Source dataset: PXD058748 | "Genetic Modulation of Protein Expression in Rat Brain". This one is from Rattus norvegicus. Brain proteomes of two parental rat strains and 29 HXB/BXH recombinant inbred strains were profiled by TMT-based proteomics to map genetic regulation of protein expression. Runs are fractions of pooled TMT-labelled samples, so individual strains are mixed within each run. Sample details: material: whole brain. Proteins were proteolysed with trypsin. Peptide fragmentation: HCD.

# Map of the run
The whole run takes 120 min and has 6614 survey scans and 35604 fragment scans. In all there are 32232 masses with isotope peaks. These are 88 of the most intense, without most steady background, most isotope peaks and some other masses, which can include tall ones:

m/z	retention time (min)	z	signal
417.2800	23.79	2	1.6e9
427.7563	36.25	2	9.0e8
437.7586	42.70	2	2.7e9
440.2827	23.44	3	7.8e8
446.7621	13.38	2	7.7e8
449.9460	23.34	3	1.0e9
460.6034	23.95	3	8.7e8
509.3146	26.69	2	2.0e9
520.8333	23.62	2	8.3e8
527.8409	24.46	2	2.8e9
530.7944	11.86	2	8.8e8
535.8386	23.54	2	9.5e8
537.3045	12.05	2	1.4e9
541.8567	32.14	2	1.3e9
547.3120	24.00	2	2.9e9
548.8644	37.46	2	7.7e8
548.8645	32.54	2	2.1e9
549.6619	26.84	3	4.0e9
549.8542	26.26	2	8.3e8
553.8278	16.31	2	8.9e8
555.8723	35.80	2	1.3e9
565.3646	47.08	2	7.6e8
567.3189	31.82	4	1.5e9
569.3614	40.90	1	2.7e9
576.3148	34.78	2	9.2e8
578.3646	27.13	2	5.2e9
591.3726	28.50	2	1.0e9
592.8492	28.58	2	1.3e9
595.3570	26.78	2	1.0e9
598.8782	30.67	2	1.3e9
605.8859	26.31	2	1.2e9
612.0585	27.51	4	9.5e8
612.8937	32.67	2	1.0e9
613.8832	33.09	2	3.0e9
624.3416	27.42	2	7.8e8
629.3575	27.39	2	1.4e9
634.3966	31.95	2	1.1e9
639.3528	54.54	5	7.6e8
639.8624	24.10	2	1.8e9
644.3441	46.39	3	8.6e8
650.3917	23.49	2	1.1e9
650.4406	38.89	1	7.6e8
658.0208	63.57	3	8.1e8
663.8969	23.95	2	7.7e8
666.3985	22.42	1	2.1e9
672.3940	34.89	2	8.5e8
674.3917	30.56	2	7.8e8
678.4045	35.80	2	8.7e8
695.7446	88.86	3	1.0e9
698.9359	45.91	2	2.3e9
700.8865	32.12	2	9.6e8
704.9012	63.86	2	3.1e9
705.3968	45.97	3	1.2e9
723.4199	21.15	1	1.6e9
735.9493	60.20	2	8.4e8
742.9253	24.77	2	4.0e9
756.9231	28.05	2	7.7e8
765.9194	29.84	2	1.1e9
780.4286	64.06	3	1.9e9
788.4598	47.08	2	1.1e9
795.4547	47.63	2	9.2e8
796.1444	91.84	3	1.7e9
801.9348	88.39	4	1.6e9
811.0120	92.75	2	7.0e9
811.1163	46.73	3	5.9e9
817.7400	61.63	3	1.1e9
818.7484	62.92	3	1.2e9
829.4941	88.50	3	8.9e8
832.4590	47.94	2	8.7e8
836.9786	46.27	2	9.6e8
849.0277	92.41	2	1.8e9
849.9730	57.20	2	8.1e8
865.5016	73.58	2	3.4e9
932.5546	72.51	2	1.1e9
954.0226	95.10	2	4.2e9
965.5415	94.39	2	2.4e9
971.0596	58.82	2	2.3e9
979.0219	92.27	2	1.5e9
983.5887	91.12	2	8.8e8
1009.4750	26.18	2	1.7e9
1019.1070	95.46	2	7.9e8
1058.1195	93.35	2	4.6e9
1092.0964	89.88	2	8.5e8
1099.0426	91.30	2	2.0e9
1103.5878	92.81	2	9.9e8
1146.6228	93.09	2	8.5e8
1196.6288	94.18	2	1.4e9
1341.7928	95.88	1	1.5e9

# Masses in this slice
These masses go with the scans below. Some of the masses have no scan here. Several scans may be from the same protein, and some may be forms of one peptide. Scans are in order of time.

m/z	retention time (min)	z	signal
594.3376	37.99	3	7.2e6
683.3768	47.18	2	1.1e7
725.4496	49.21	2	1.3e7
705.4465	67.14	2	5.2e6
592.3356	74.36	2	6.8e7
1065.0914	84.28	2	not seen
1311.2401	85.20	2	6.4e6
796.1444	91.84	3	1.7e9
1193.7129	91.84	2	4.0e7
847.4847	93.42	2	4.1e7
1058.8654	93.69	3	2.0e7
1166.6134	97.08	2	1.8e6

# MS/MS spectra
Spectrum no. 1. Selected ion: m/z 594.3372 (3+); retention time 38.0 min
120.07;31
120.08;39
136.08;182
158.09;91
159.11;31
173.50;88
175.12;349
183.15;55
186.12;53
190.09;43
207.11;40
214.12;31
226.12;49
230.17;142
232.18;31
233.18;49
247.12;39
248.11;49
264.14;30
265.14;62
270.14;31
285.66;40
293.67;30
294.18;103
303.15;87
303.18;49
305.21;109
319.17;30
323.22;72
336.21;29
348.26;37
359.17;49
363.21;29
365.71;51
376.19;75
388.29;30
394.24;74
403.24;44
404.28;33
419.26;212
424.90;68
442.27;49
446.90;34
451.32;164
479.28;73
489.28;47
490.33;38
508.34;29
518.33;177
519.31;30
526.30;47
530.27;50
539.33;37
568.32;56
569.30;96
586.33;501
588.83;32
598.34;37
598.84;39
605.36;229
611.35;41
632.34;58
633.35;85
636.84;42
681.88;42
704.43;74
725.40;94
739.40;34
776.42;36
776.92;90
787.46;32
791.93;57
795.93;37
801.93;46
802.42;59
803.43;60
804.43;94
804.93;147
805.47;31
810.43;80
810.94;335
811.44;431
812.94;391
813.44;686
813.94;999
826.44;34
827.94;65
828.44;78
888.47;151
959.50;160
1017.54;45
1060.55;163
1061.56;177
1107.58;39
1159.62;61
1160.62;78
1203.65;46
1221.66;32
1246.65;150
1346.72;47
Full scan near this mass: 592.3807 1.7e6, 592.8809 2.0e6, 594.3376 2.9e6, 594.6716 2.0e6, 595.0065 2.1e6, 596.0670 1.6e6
Fragment annotation:
175.12	y_1 +R
319.17	y_3 +GS
376.19	y_4 +G
489.28	y_5 +L
586.33	y_6 +P
293.67	y_6^2+
588.83	y_11^2+
632.34	y_12^2+ +S
681.88	y_13^2+ +V
419.26	b_1 +[TMTpro]-N
518.33	b_2 +V
605.36	b_3 +S
704.43	b_4 +V
805.47	b_5 +T
598.34	b_8^2+ +AYR
158.09	y_1-17
359.17	y_4-17
568.32	y_6-18
569.30	y_6-17
725.40	y_7-17
363.21	y_7-17^2+
888.47	y_8-17
959.50	y_9-17
1060.55	y_10-17
1159.62	y_11-17
1246.65	y_12-17
787.46	b_5-18
490.33	a_2
136.08	imm. Y
305.21	tag ion
598.84	b_8^2+ 13C
1061.56	y_10-17 13C
1160.62	y_11-17 13C
Leading candidate: [TMTpro]-NVSVTAYRPLGGSR
Assignment confidence: 99%
From: 1,5-anhydro-D-fructose reductase (Akr1e2, Q5U1Y4)

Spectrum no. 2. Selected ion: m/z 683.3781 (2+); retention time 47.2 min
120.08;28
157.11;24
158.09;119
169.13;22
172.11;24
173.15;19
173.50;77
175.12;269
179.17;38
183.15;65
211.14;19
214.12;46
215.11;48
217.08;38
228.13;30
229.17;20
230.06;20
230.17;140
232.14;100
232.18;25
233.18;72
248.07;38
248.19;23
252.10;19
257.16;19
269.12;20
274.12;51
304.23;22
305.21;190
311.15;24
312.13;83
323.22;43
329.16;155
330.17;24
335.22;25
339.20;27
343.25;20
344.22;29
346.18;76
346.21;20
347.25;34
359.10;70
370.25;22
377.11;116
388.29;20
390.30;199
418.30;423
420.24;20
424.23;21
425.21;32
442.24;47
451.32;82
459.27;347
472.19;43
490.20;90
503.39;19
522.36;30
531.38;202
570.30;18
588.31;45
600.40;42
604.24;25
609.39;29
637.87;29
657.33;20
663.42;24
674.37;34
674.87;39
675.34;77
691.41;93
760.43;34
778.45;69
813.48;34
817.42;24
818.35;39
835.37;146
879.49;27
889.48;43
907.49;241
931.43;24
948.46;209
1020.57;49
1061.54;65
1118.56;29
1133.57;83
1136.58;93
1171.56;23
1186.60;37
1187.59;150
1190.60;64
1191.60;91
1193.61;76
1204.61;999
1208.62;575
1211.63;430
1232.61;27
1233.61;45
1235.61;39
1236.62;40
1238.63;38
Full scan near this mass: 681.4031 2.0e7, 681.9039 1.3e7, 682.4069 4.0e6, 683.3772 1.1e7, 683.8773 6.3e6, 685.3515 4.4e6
Fragment annotation:
175.12	y_1 +R
232.14	y_2 +G
346.18	y_3 +N
459.27	y_4 +L
588.31	y_5 +E
675.34	y_6 +S
835.37	y_7 +C[Carbamidomethyl]
948.46	y_8 +I
418.30	b_1 +[TMTpro]-L
531.38	b_2 +I
691.41	b_3 +C[Carbamidomethyl]
778.45	b_4 +S
907.49	b_5 +E
1020.57	b_6 +L
157.11	y_1-18
158.09	y_1-17
215.11	y_2-17
329.16	y_3-17
442.24	y_4-17
570.30	y_5-18
657.33	y_6-18
818.35	y_7-17
931.43	y_8-17
760.43	b_4-18
889.48	b_5-18
390.30	a_1
503.39	a_2
663.42	a_3
879.49	a_5
674.37	parent-18^2+
674.87	parent-17^2+
330.17	internal SEL
359.10	internal C[Carbamidomethyl]SE-18
377.11	internal C[Carbamidomethyl]SE
490.20	internal IC[Carbamidomethyl]SE
305.21	tag ion
Leading candidate: [TMTpro]-LIC[Carbamidomethyl]SELNGR
Assignment confidence: 99%
From: Calsyntenin-1 (Clstn1, Q6Q0N0)

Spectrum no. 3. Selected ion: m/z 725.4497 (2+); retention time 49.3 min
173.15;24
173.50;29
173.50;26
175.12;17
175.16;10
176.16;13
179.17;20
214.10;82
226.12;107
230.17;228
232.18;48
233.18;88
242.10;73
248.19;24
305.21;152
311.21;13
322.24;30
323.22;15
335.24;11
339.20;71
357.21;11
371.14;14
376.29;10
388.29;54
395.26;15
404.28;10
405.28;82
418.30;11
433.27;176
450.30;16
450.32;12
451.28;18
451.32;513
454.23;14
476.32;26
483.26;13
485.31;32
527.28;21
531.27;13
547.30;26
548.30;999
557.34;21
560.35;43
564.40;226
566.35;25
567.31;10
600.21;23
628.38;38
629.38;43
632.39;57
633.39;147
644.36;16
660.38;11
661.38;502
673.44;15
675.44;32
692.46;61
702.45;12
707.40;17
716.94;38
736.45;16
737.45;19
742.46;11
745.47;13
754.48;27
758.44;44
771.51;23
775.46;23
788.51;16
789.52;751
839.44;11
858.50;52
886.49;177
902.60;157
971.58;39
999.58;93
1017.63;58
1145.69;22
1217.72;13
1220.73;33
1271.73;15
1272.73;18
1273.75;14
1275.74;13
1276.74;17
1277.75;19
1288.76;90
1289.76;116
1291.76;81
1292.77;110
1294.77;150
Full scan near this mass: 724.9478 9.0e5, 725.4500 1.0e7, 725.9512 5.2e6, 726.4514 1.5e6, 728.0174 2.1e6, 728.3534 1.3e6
Fragment annotation:
451.32	y_1 +K[TMTpro]
564.40	y_2 +I
692.46	y_3 +Q
789.52	y_4 +P
395.26	y_4^2+
902.60	y_5 +L
1017.63	y_6 +D
433.27	b_1 +[TMTpro]-Q
548.30	b_2 +D
661.38	b_3 +L
758.44	b_4 +P
886.49	b_5 +Q
999.58	b_6 +I
675.44	y_3-17
771.51	y_4-18
531.27	b_2-17
644.36	b_3-17
405.28	a_1
633.39	a_3
858.50	a_5
971.58	a_6
716.94	parent-17^2+
226.12	internal PQ
339.20	internal LPQ
454.23	internal DLPQ
305.21	tag ion
Leading candidate: [TMTpro]-QDLPQIK[TMTpro]
Assignment confidence: 99%
From: Required for meiotic nuclear division 1 homolog (Rmnd1, E9PU34)

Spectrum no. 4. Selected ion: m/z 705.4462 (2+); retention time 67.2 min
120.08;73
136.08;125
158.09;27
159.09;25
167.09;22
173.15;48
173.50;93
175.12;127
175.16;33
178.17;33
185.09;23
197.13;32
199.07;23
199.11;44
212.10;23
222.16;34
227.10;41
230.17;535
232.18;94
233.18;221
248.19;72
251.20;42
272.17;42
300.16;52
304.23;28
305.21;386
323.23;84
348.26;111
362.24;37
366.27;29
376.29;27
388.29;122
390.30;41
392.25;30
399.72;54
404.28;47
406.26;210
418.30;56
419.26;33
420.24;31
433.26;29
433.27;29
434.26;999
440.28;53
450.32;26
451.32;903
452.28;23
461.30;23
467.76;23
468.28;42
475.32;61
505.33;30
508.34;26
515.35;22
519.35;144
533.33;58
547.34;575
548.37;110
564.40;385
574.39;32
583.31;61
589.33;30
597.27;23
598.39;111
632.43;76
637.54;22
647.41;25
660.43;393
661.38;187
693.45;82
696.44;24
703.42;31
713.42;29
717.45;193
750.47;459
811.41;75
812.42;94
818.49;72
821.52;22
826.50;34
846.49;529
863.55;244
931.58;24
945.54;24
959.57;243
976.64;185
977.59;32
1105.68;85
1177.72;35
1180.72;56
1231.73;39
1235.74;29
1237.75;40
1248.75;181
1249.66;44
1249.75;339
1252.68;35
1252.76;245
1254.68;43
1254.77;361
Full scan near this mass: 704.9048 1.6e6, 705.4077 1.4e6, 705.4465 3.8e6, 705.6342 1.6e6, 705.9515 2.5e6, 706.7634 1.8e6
Fragment annotation:
451.32	y_1 +K[TMTpro]
564.40	y_2 +I
693.45	y_3 +E
750.47	y_4 +G
863.55	y_5 +L
976.64	y_6 +I
434.26	b_1 +[TMTpro]-E
547.34	b_2 +I
660.43	b_3 +L
717.45	b_4 +G
846.49	b_5 +E
959.57	b_6 +I
406.26	a_1
519.35	a_2
632.43	a_3
818.49	a_5
931.58	a_6
696.44	parent-18^2+
300.16	internal LGE
305.21	tag ion
Leading candidate: [TMTpro]-EILGEIK[TMTpro]
Assignment confidence: 45%
Other possibilities: [TMTpro]-ELLGELK[TMTpro] - 40%; [TMTpro]-ELLGEIK[TMTpro] - 10%
The sequence fits with Ile and with Leu.
From: E3 ubiquitin-protein ligase (Itch, A0A0G2K9T1)

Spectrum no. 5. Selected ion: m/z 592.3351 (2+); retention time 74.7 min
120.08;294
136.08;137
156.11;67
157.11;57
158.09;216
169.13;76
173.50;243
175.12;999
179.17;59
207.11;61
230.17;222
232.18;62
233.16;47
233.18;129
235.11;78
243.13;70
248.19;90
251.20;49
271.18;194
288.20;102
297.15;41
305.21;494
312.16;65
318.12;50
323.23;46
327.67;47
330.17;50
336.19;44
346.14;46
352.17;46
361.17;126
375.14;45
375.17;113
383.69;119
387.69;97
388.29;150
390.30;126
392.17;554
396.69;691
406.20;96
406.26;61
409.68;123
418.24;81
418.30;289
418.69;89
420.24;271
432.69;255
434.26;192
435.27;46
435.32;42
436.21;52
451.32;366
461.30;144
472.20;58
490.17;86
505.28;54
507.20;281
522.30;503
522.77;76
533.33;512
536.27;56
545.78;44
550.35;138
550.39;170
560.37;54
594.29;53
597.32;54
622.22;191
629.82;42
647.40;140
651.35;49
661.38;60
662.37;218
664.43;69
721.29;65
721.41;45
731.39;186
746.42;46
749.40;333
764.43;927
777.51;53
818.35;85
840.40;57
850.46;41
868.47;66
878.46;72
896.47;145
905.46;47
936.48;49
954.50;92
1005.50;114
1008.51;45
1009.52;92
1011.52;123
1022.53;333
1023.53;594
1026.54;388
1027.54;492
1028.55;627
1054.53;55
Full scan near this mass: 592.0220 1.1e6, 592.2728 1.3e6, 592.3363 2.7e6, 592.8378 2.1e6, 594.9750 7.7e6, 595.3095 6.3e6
Fragment annotation:
175.12	y_1 +R
288.20	y_2 +L
435.27	y_3 +F
522.30	y_4 +S
651.35	y_5 +E
764.43	y_6 +L
420.24	b_1 +[TMTpro]-D
533.33	b_2 +L
662.37	b_3 +E
749.40	b_4 +S
896.47	b_5 +F
157.11	y_1-18
158.09	y_1-17
271.18	y_2-17
418.24	y_3-17
505.28	y_4-17
746.42	y_6-18
731.39	b_4-18
878.46	b_5-18
721.41	a_4
868.47	a_5
312.16	internal LES-18
330.17	internal LES
120.08	imm. F
305.21	tag ion
Leading candidate: [TMTpro]-DLESFLR
Assignment confidence: 98%
From: Microtubule-actin cross-linking factor 1 (Macf1, D3ZHV2)

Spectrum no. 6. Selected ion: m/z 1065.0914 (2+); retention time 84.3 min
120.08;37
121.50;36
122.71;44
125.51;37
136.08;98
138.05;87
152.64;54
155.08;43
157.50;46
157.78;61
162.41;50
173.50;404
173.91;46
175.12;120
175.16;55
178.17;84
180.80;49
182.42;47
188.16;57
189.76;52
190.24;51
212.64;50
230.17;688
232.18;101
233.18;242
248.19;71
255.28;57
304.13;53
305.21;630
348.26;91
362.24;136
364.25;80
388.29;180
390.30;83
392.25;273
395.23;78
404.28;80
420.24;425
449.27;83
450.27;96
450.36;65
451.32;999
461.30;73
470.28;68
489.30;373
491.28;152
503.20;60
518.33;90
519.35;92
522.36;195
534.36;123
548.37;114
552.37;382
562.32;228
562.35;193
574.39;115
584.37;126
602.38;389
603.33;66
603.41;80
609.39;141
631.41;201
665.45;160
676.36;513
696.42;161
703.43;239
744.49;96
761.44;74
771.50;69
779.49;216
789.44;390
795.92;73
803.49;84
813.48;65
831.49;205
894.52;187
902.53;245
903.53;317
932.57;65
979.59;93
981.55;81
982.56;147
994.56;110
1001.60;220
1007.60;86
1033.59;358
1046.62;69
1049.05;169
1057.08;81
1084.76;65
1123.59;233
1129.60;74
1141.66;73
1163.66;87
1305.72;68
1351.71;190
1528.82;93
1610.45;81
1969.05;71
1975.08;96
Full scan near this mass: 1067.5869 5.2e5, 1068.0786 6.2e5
Fragment annotation:
451.32	y_1 +K[TMTpro]
522.36	y_2 +A
609.39	y_3 +S
696.42	y_4 +S
981.55	y_7 +GVE
420.24	b_1 +[TMTpro]-D
491.28	b_2 +A
562.32	b_3 +A
676.36	b_4 +N
789.44	b_5 +I
902.53	b_6 +L
1001.60	b_7 +V
1163.66	y_9-64
392.25	a_1
761.44	a_5
304.13	internal VM[Oxidation]G
305.21	tag ion
Leading candidate: [TMTpro]-DAANILVM[Oxidation]GVESSAK[TMTpro]
Assignment confidence: 99%
From: Required for meiotic nuclear division 1 homolog (Rmnd1, E9PU34)

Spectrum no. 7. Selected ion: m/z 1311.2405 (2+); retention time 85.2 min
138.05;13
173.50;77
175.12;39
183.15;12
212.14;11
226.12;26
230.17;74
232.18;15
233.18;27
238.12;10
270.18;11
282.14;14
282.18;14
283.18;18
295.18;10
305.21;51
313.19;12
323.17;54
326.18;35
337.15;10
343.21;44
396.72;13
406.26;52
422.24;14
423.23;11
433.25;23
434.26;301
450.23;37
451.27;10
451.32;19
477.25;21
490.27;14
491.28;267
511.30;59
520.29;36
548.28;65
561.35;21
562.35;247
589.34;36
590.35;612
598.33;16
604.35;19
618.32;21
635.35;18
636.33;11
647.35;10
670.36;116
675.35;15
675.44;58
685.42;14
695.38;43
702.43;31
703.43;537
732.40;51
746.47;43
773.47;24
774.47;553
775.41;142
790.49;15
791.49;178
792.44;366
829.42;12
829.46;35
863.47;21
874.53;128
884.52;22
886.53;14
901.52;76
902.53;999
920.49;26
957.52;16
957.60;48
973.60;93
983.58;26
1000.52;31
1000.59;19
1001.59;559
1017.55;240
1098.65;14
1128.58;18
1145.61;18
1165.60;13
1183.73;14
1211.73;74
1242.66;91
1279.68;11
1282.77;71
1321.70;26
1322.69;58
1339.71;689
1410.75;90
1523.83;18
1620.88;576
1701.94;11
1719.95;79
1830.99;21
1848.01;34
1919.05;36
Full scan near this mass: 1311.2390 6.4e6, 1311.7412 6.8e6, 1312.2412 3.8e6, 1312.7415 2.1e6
Fragment annotation:
175.12	y_1 +R
343.21	y_3 +PA
511.30	y_5 +PA
598.33	y_6 +S
695.38	y_7 +P
792.44	y_8 +P
863.47	y_9 +A
920.49	y_10 +G
1017.55	y_11 +P
1145.61	y_12 +Q
1242.66	y_13 +P
1339.71	y_14 +P
670.36	y_14^2+
1410.75	y_15 +A
1523.83	y_16 +L
1620.88	y_17 +P
1719.95	y_18 +V
1848.01	y_19 +Q
1919.05	y_20 +A
434.26	b_1 +[TMTpro]-E
491.28	b_2 +G
590.35	b_3 +V
703.43	b_4 +L
774.47	b_5 +A
902.53	b_6 +Q
1001.59	b_7 +V
1098.65	b_8 +P
1211.73	b_9 +L
1282.77	b_10 +A
326.18	y_3-17
775.41	y_8-17
1000.52	y_11-17
1128.58	y_12-17
1321.70	y_14-18
1322.69	y_14-17
1701.94	y_18-18
1830.99	y_19-17
685.42	b_4-18
884.52	b_6-18
983.58	b_7-18
406.26	a_1
562.35	a_3
675.44	a_4
746.47	a_5
874.53	a_6
973.60	a_7
1183.73	a_9
226.12	internal PQ
270.18	internal GVL
282.14	internal PPS
282.18	internal PLA
313.19	internal LAQ
323.17	internal PPQ
450.23	internal PPSPA
477.25	internal PPQPG
548.28	internal PPQPGA
604.35	internal PLAPPQ
305.21	tag ion
Leading candidate: [TMTpro]-EGVLAQVPLAPPQPGAPPSPAPAR
Assignment confidence: 99%
From: Protein PRRC2A (Prrc2a, Q6MG48)

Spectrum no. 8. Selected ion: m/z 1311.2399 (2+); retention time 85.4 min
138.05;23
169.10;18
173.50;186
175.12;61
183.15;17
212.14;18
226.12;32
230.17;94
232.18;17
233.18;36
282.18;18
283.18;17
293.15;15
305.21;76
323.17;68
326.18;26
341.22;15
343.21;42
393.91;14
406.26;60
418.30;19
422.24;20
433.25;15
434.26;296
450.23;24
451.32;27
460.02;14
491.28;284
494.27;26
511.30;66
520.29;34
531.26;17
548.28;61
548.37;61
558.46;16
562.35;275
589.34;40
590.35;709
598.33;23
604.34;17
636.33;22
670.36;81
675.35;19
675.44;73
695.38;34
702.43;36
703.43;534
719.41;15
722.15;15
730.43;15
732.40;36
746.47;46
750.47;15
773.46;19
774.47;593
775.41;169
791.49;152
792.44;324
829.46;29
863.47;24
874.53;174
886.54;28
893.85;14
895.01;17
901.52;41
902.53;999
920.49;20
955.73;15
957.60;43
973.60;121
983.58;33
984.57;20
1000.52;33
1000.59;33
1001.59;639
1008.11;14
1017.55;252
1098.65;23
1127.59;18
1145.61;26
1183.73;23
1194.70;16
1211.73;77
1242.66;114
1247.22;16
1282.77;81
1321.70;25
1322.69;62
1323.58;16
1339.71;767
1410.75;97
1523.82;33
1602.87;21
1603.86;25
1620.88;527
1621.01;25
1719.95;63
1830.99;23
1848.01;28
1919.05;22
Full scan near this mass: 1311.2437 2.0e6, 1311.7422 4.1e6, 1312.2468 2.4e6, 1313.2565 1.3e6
The same precursor as scan 7 and at about the same time. Recurring here: that scan's y_14, y_14^2+, y_15, y_16, y_17, y_18, y_19 and y_20.
Fragment annotation:
175.12	y_1 +R
343.21	y_3 +PA
511.30	y_5 +PA
598.33	y_6 +S
695.38	y_7 +P
792.44	y_8 +P
863.47	y_9 +A
920.49	y_10 +G
1017.55	y_11 +P
1145.61	y_12 +Q
1242.66	y_13 +P
1339.71	y_14 +P
670.36	y_14^2+
1410.75	y_15 +A
1523.82	y_16 +L
1620.88	y_17 +P
1719.95	y_18 +V
1848.01	y_19 +Q
1919.05	y_20 +A
434.26	b_1 +[TMTpro]-E
491.28	b_2 +G
590.35	b_3 +V
703.43	b_4 +L
774.47	b_5 +A
902.53	b_6 +Q
1001.59	b_7 +V
1098.65	b_8 +P
1211.73	b_9 +L
1282.77	b_10 +A
326.18	y_3-17
494.27	y_5-17
775.41	y_8-17
1000.52	y_11-17
1127.59	y_12-18
1321.70	y_14-18
1322.69	y_14-17
1602.87	y_17-18
1603.86	y_17-17
1830.99	y_19-17
983.58	b_7-18
984.57	b_7-17
1194.70	b_9-17
406.26	a_1
562.35	a_3
675.44	a_4
746.47	a_5
874.53	a_6
973.60	a_7
1183.73	a_9
169.10	internal AP
226.12	internal PQ
282.18	internal PLA
323.17	internal PPQ
341.22	internal GVLA
450.23	internal PPSPA
548.28	internal PPQPGA
604.34	internal PLAPPQ
305.21	tag ion
Leading candidate: [TMTpro]-EGVLAQVPLAPPQPGAPPSPAPAR
Assignment confidence: 99%
From: Protein PRRC2A (Prrc2a, Q6MG48)

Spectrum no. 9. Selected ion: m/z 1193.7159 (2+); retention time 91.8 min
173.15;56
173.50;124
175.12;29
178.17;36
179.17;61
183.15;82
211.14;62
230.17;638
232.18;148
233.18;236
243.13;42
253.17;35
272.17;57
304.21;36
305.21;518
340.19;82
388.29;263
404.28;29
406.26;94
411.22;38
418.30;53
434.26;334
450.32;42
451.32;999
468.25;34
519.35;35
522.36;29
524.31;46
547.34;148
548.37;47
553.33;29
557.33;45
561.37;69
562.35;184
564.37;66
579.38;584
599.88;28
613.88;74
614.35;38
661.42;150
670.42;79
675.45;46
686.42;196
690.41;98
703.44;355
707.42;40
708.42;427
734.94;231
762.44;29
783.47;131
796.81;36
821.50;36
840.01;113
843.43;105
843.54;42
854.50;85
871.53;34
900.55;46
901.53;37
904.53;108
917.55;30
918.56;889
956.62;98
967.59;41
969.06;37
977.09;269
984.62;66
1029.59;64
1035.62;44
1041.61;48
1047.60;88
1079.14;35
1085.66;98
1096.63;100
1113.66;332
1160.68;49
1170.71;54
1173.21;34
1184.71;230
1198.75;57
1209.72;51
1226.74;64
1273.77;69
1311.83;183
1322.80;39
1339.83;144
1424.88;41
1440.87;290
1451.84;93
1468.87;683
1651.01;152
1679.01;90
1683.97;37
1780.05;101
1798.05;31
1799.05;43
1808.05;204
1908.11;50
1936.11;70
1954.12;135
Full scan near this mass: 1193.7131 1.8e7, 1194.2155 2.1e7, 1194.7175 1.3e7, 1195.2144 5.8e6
Fragment annotation:
451.32	y_1 +K[TMTpro]
579.38	y_2 +Q
708.42	y_3 +E
821.50	y_4 +I
918.56	y_5 +P
1047.60	y_6 +E
1160.68	y_7 +L
1273.77	y_8 +L
1683.97	y_12
977.09	y_14^2+ +IR
434.26	b_1 +[TMTpro]-E
547.34	b_2 +I
703.44	b_3 +R
871.53	b_5 +PA
984.62	b_6 +L
1113.66	b_7 +E
557.33	b_7^2+
1226.74	b_8 +L
613.88	b_8^2+
1339.83	b_9 +L
670.42	b_9^2+
1468.87	b_10 +E
734.94	b_10^2+
783.47	b_11^2+ +P
1679.01	b_12 +I
840.01	b_12^2+
1808.05	b_13 +E
904.53	b_13^2+
1936.11	b_14 +Q
561.37	y_2-18
562.35	y_2-17
690.41	y_3-18
900.55	y_5-18
901.53	y_5-17
1029.59	y_6-18
686.42	b_3-17
854.50	b_5-17
967.59	b_6-17
1096.63	b_7-17
1209.72	b_8-17
1322.80	b_9-17
1451.84	b_10-17
406.26	a_1
519.35	a_2
675.45	a_3
843.54	a_5
956.62	a_6
1085.66	a_7
1198.75	a_8
1311.83	a_9
1440.87	a_10
1651.01	a_12
1780.05	a_13
1908.11	a_14
1184.71	parent-18^2+
183.15	internal PI-28
211.14	internal PI
243.13	internal LE
340.19	internal LEP
411.22	internal PALE
468.25	internal PIEQ
524.31	internal PALEL
305.21	tag ion
Leading candidate: [TMTpro]-EIRPALELLEPIEQK[TMTpro]
Assignment confidence: 99%
From: Rab GDP dissociation inhibitor beta (Gdi2, P50399)

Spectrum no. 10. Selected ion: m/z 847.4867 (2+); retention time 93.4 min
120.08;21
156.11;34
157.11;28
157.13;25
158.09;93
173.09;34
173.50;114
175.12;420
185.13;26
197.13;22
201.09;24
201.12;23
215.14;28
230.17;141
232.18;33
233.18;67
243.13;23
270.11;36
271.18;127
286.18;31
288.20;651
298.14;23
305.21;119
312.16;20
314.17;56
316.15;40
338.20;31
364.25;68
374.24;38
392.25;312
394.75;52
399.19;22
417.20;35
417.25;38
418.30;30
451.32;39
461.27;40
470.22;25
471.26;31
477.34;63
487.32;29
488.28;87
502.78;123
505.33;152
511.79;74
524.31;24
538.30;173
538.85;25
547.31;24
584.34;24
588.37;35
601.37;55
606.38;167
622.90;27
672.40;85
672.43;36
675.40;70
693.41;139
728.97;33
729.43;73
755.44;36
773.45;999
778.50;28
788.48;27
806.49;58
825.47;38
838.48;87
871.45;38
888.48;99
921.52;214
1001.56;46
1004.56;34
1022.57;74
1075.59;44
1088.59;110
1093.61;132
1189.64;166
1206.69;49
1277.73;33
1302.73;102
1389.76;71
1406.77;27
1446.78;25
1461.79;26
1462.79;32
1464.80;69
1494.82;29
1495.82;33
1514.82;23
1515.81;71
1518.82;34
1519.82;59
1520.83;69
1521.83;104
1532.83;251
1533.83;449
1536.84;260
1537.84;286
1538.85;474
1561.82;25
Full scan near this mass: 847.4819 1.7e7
Fragment annotation:
175.12	y_1 +R
288.20	y_2 +L
417.25	y_3 +E
488.28	y_4 +A
601.37	y_5 +L
672.40	y_6 +A
773.45	y_7 +T
888.48	y_8 +D
1001.56	y_9 +L
1088.59	y_10 +S
1189.64	y_11 +T
1302.73	y_12 +L
392.25	b_1 +[TMTpro]-S
505.33	b_2 +L
606.38	b_3 +T
693.41	b_4 +S
806.49	b_5 +L
921.52	b_6 +D
1022.57	b_7 +T
1093.61	b_8 +A
1206.69	b_9 +L
1277.73	b_10 +A
1406.77	b_11 +E
157.11	y_1-18
158.09	y_1-17
271.18	y_2-17
471.26	y_4-17
584.34	y_5-17
755.44	y_7-18
871.45	y_8-17
487.32	b_2-18
588.37	b_3-18
675.40	b_4-18
788.48	b_5-18
1004.56	b_7-18
1075.59	b_8-18
364.25	a_1
477.34	a_2
778.50	a_5
838.48	parent-18^2+
157.13	internal AL-28
173.09	internal TA
185.13	internal AL
197.13	internal LT-18
201.09	internal AE
201.12	internal SL
215.14	internal LT
243.13	internal EL
286.18	internal TAL
298.14	internal SLD-18
314.17	internal LAE
316.15	internal SLD
417.20	internal TSLD
305.21	tag ion
Leading candidate: [TMTpro]-SLTSLDTALAELR
Assignment confidence: 99%
From: SH3 domain-binding protein 1 (Sh3bp1, D3ZFJ3)

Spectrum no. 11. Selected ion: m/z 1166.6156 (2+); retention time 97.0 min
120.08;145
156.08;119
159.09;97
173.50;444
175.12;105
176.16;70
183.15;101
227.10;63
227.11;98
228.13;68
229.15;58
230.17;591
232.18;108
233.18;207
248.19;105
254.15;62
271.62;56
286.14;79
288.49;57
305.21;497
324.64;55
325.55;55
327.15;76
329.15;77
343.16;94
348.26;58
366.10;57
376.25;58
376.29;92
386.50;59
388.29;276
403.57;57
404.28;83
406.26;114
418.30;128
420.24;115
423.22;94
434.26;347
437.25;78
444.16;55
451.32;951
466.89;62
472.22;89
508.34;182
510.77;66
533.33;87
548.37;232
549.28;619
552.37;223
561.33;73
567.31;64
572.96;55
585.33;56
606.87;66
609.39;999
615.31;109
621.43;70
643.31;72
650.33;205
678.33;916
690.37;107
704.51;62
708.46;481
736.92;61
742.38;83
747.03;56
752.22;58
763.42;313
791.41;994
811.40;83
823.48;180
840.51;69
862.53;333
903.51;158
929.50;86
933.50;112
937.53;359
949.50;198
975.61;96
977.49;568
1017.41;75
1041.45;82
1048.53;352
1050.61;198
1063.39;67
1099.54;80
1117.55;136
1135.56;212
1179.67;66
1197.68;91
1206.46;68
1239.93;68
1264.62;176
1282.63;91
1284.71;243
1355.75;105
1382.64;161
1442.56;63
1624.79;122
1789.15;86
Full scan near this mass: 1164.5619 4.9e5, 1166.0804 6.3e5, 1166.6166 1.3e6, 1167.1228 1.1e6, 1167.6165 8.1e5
Fragment annotation:
451.32	y_1 +K[TMTpro]
552.37	y_2 +T
609.39	y_3 +G
708.46	y_4 +V
823.48	y_5 +D
937.53	y_6 +N
1050.61	y_7 +L
1197.68	y_8 +F
1284.71	y_9 +S
1355.75	y_10 +A
434.26	b_1 +[TMTpro]-E
549.28	b_2 +D
678.33	b_3 +E
791.41	b_4 +L
977.49	b_5 +W
1048.53	b_6 +A
1135.56	b_7 +S
1282.63	b_8 +F
1624.79	b_11 +LND
1179.67	y_8-18
1117.55	b_7-18
1264.62	b_8-18
406.26	a_1
650.33	a_3
763.42	a_4
949.50	a_5
228.13	internal LN
329.15	internal NDV
343.16	internal LND
120.08	imm. F
159.09	imm. W
305.21	tag ion
Leading candidate: [TMTpro]-EDELWASFLNDVGTK[TMTpro]
Assignment confidence: 99%
From: Craniofacial development protein 1 (Cfdp1, Q75UQ2)

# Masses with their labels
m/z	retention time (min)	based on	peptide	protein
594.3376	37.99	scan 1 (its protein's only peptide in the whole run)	[TMTpro]-NVSVTAYRPLGGSR	Akr1e2 (rests on one peptide)
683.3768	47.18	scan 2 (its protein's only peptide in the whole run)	[TMTpro]-LIC[Carbamidomethyl]SELNGR	Clstn1 (rests on one peptide)
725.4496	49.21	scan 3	[TMTpro]-QDLPQIK[TMTpro]	Rmnd1
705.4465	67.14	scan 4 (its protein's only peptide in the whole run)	[TMTpro]-EILGEIK[TMTpro] (I or L uncertain)	Itch (rests on one peptide)
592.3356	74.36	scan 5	[TMTpro]-DLESFLR	Macf1
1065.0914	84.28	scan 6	[TMTpro]-DAANILVM[Oxidation]GVESSAK[TMTpro]	Rmnd1
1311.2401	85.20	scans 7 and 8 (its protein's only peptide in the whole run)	[TMTpro]-EGVLAQVPLAPPQPGAPPSPAPAR	Prrc2a (rests on one peptide)
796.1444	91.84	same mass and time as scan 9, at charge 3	[TMTpro]-EIRPALELLEPIEQK[TMTpro]	Gdi2
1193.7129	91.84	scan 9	[TMTpro]-EIRPALELLEPIEQK[TMTpro]	Gdi2
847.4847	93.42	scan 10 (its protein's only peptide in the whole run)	[TMTpro]-SLTSLDTALAELR	Sh3bp1 (rests on one peptide)
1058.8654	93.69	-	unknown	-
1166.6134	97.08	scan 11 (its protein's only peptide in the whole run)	[TMTpro]-EDELWASFLNDVGTK[TMTpro]	Cfdp1 (rests on one peptide)

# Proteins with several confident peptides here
- Scans 3 and 6: 2 peptides of Required for meiotic nuclear division 1 homolog (Rmnd1, E9PU34). These scans cover residues 140-146 and 206-220 of its 450 residues.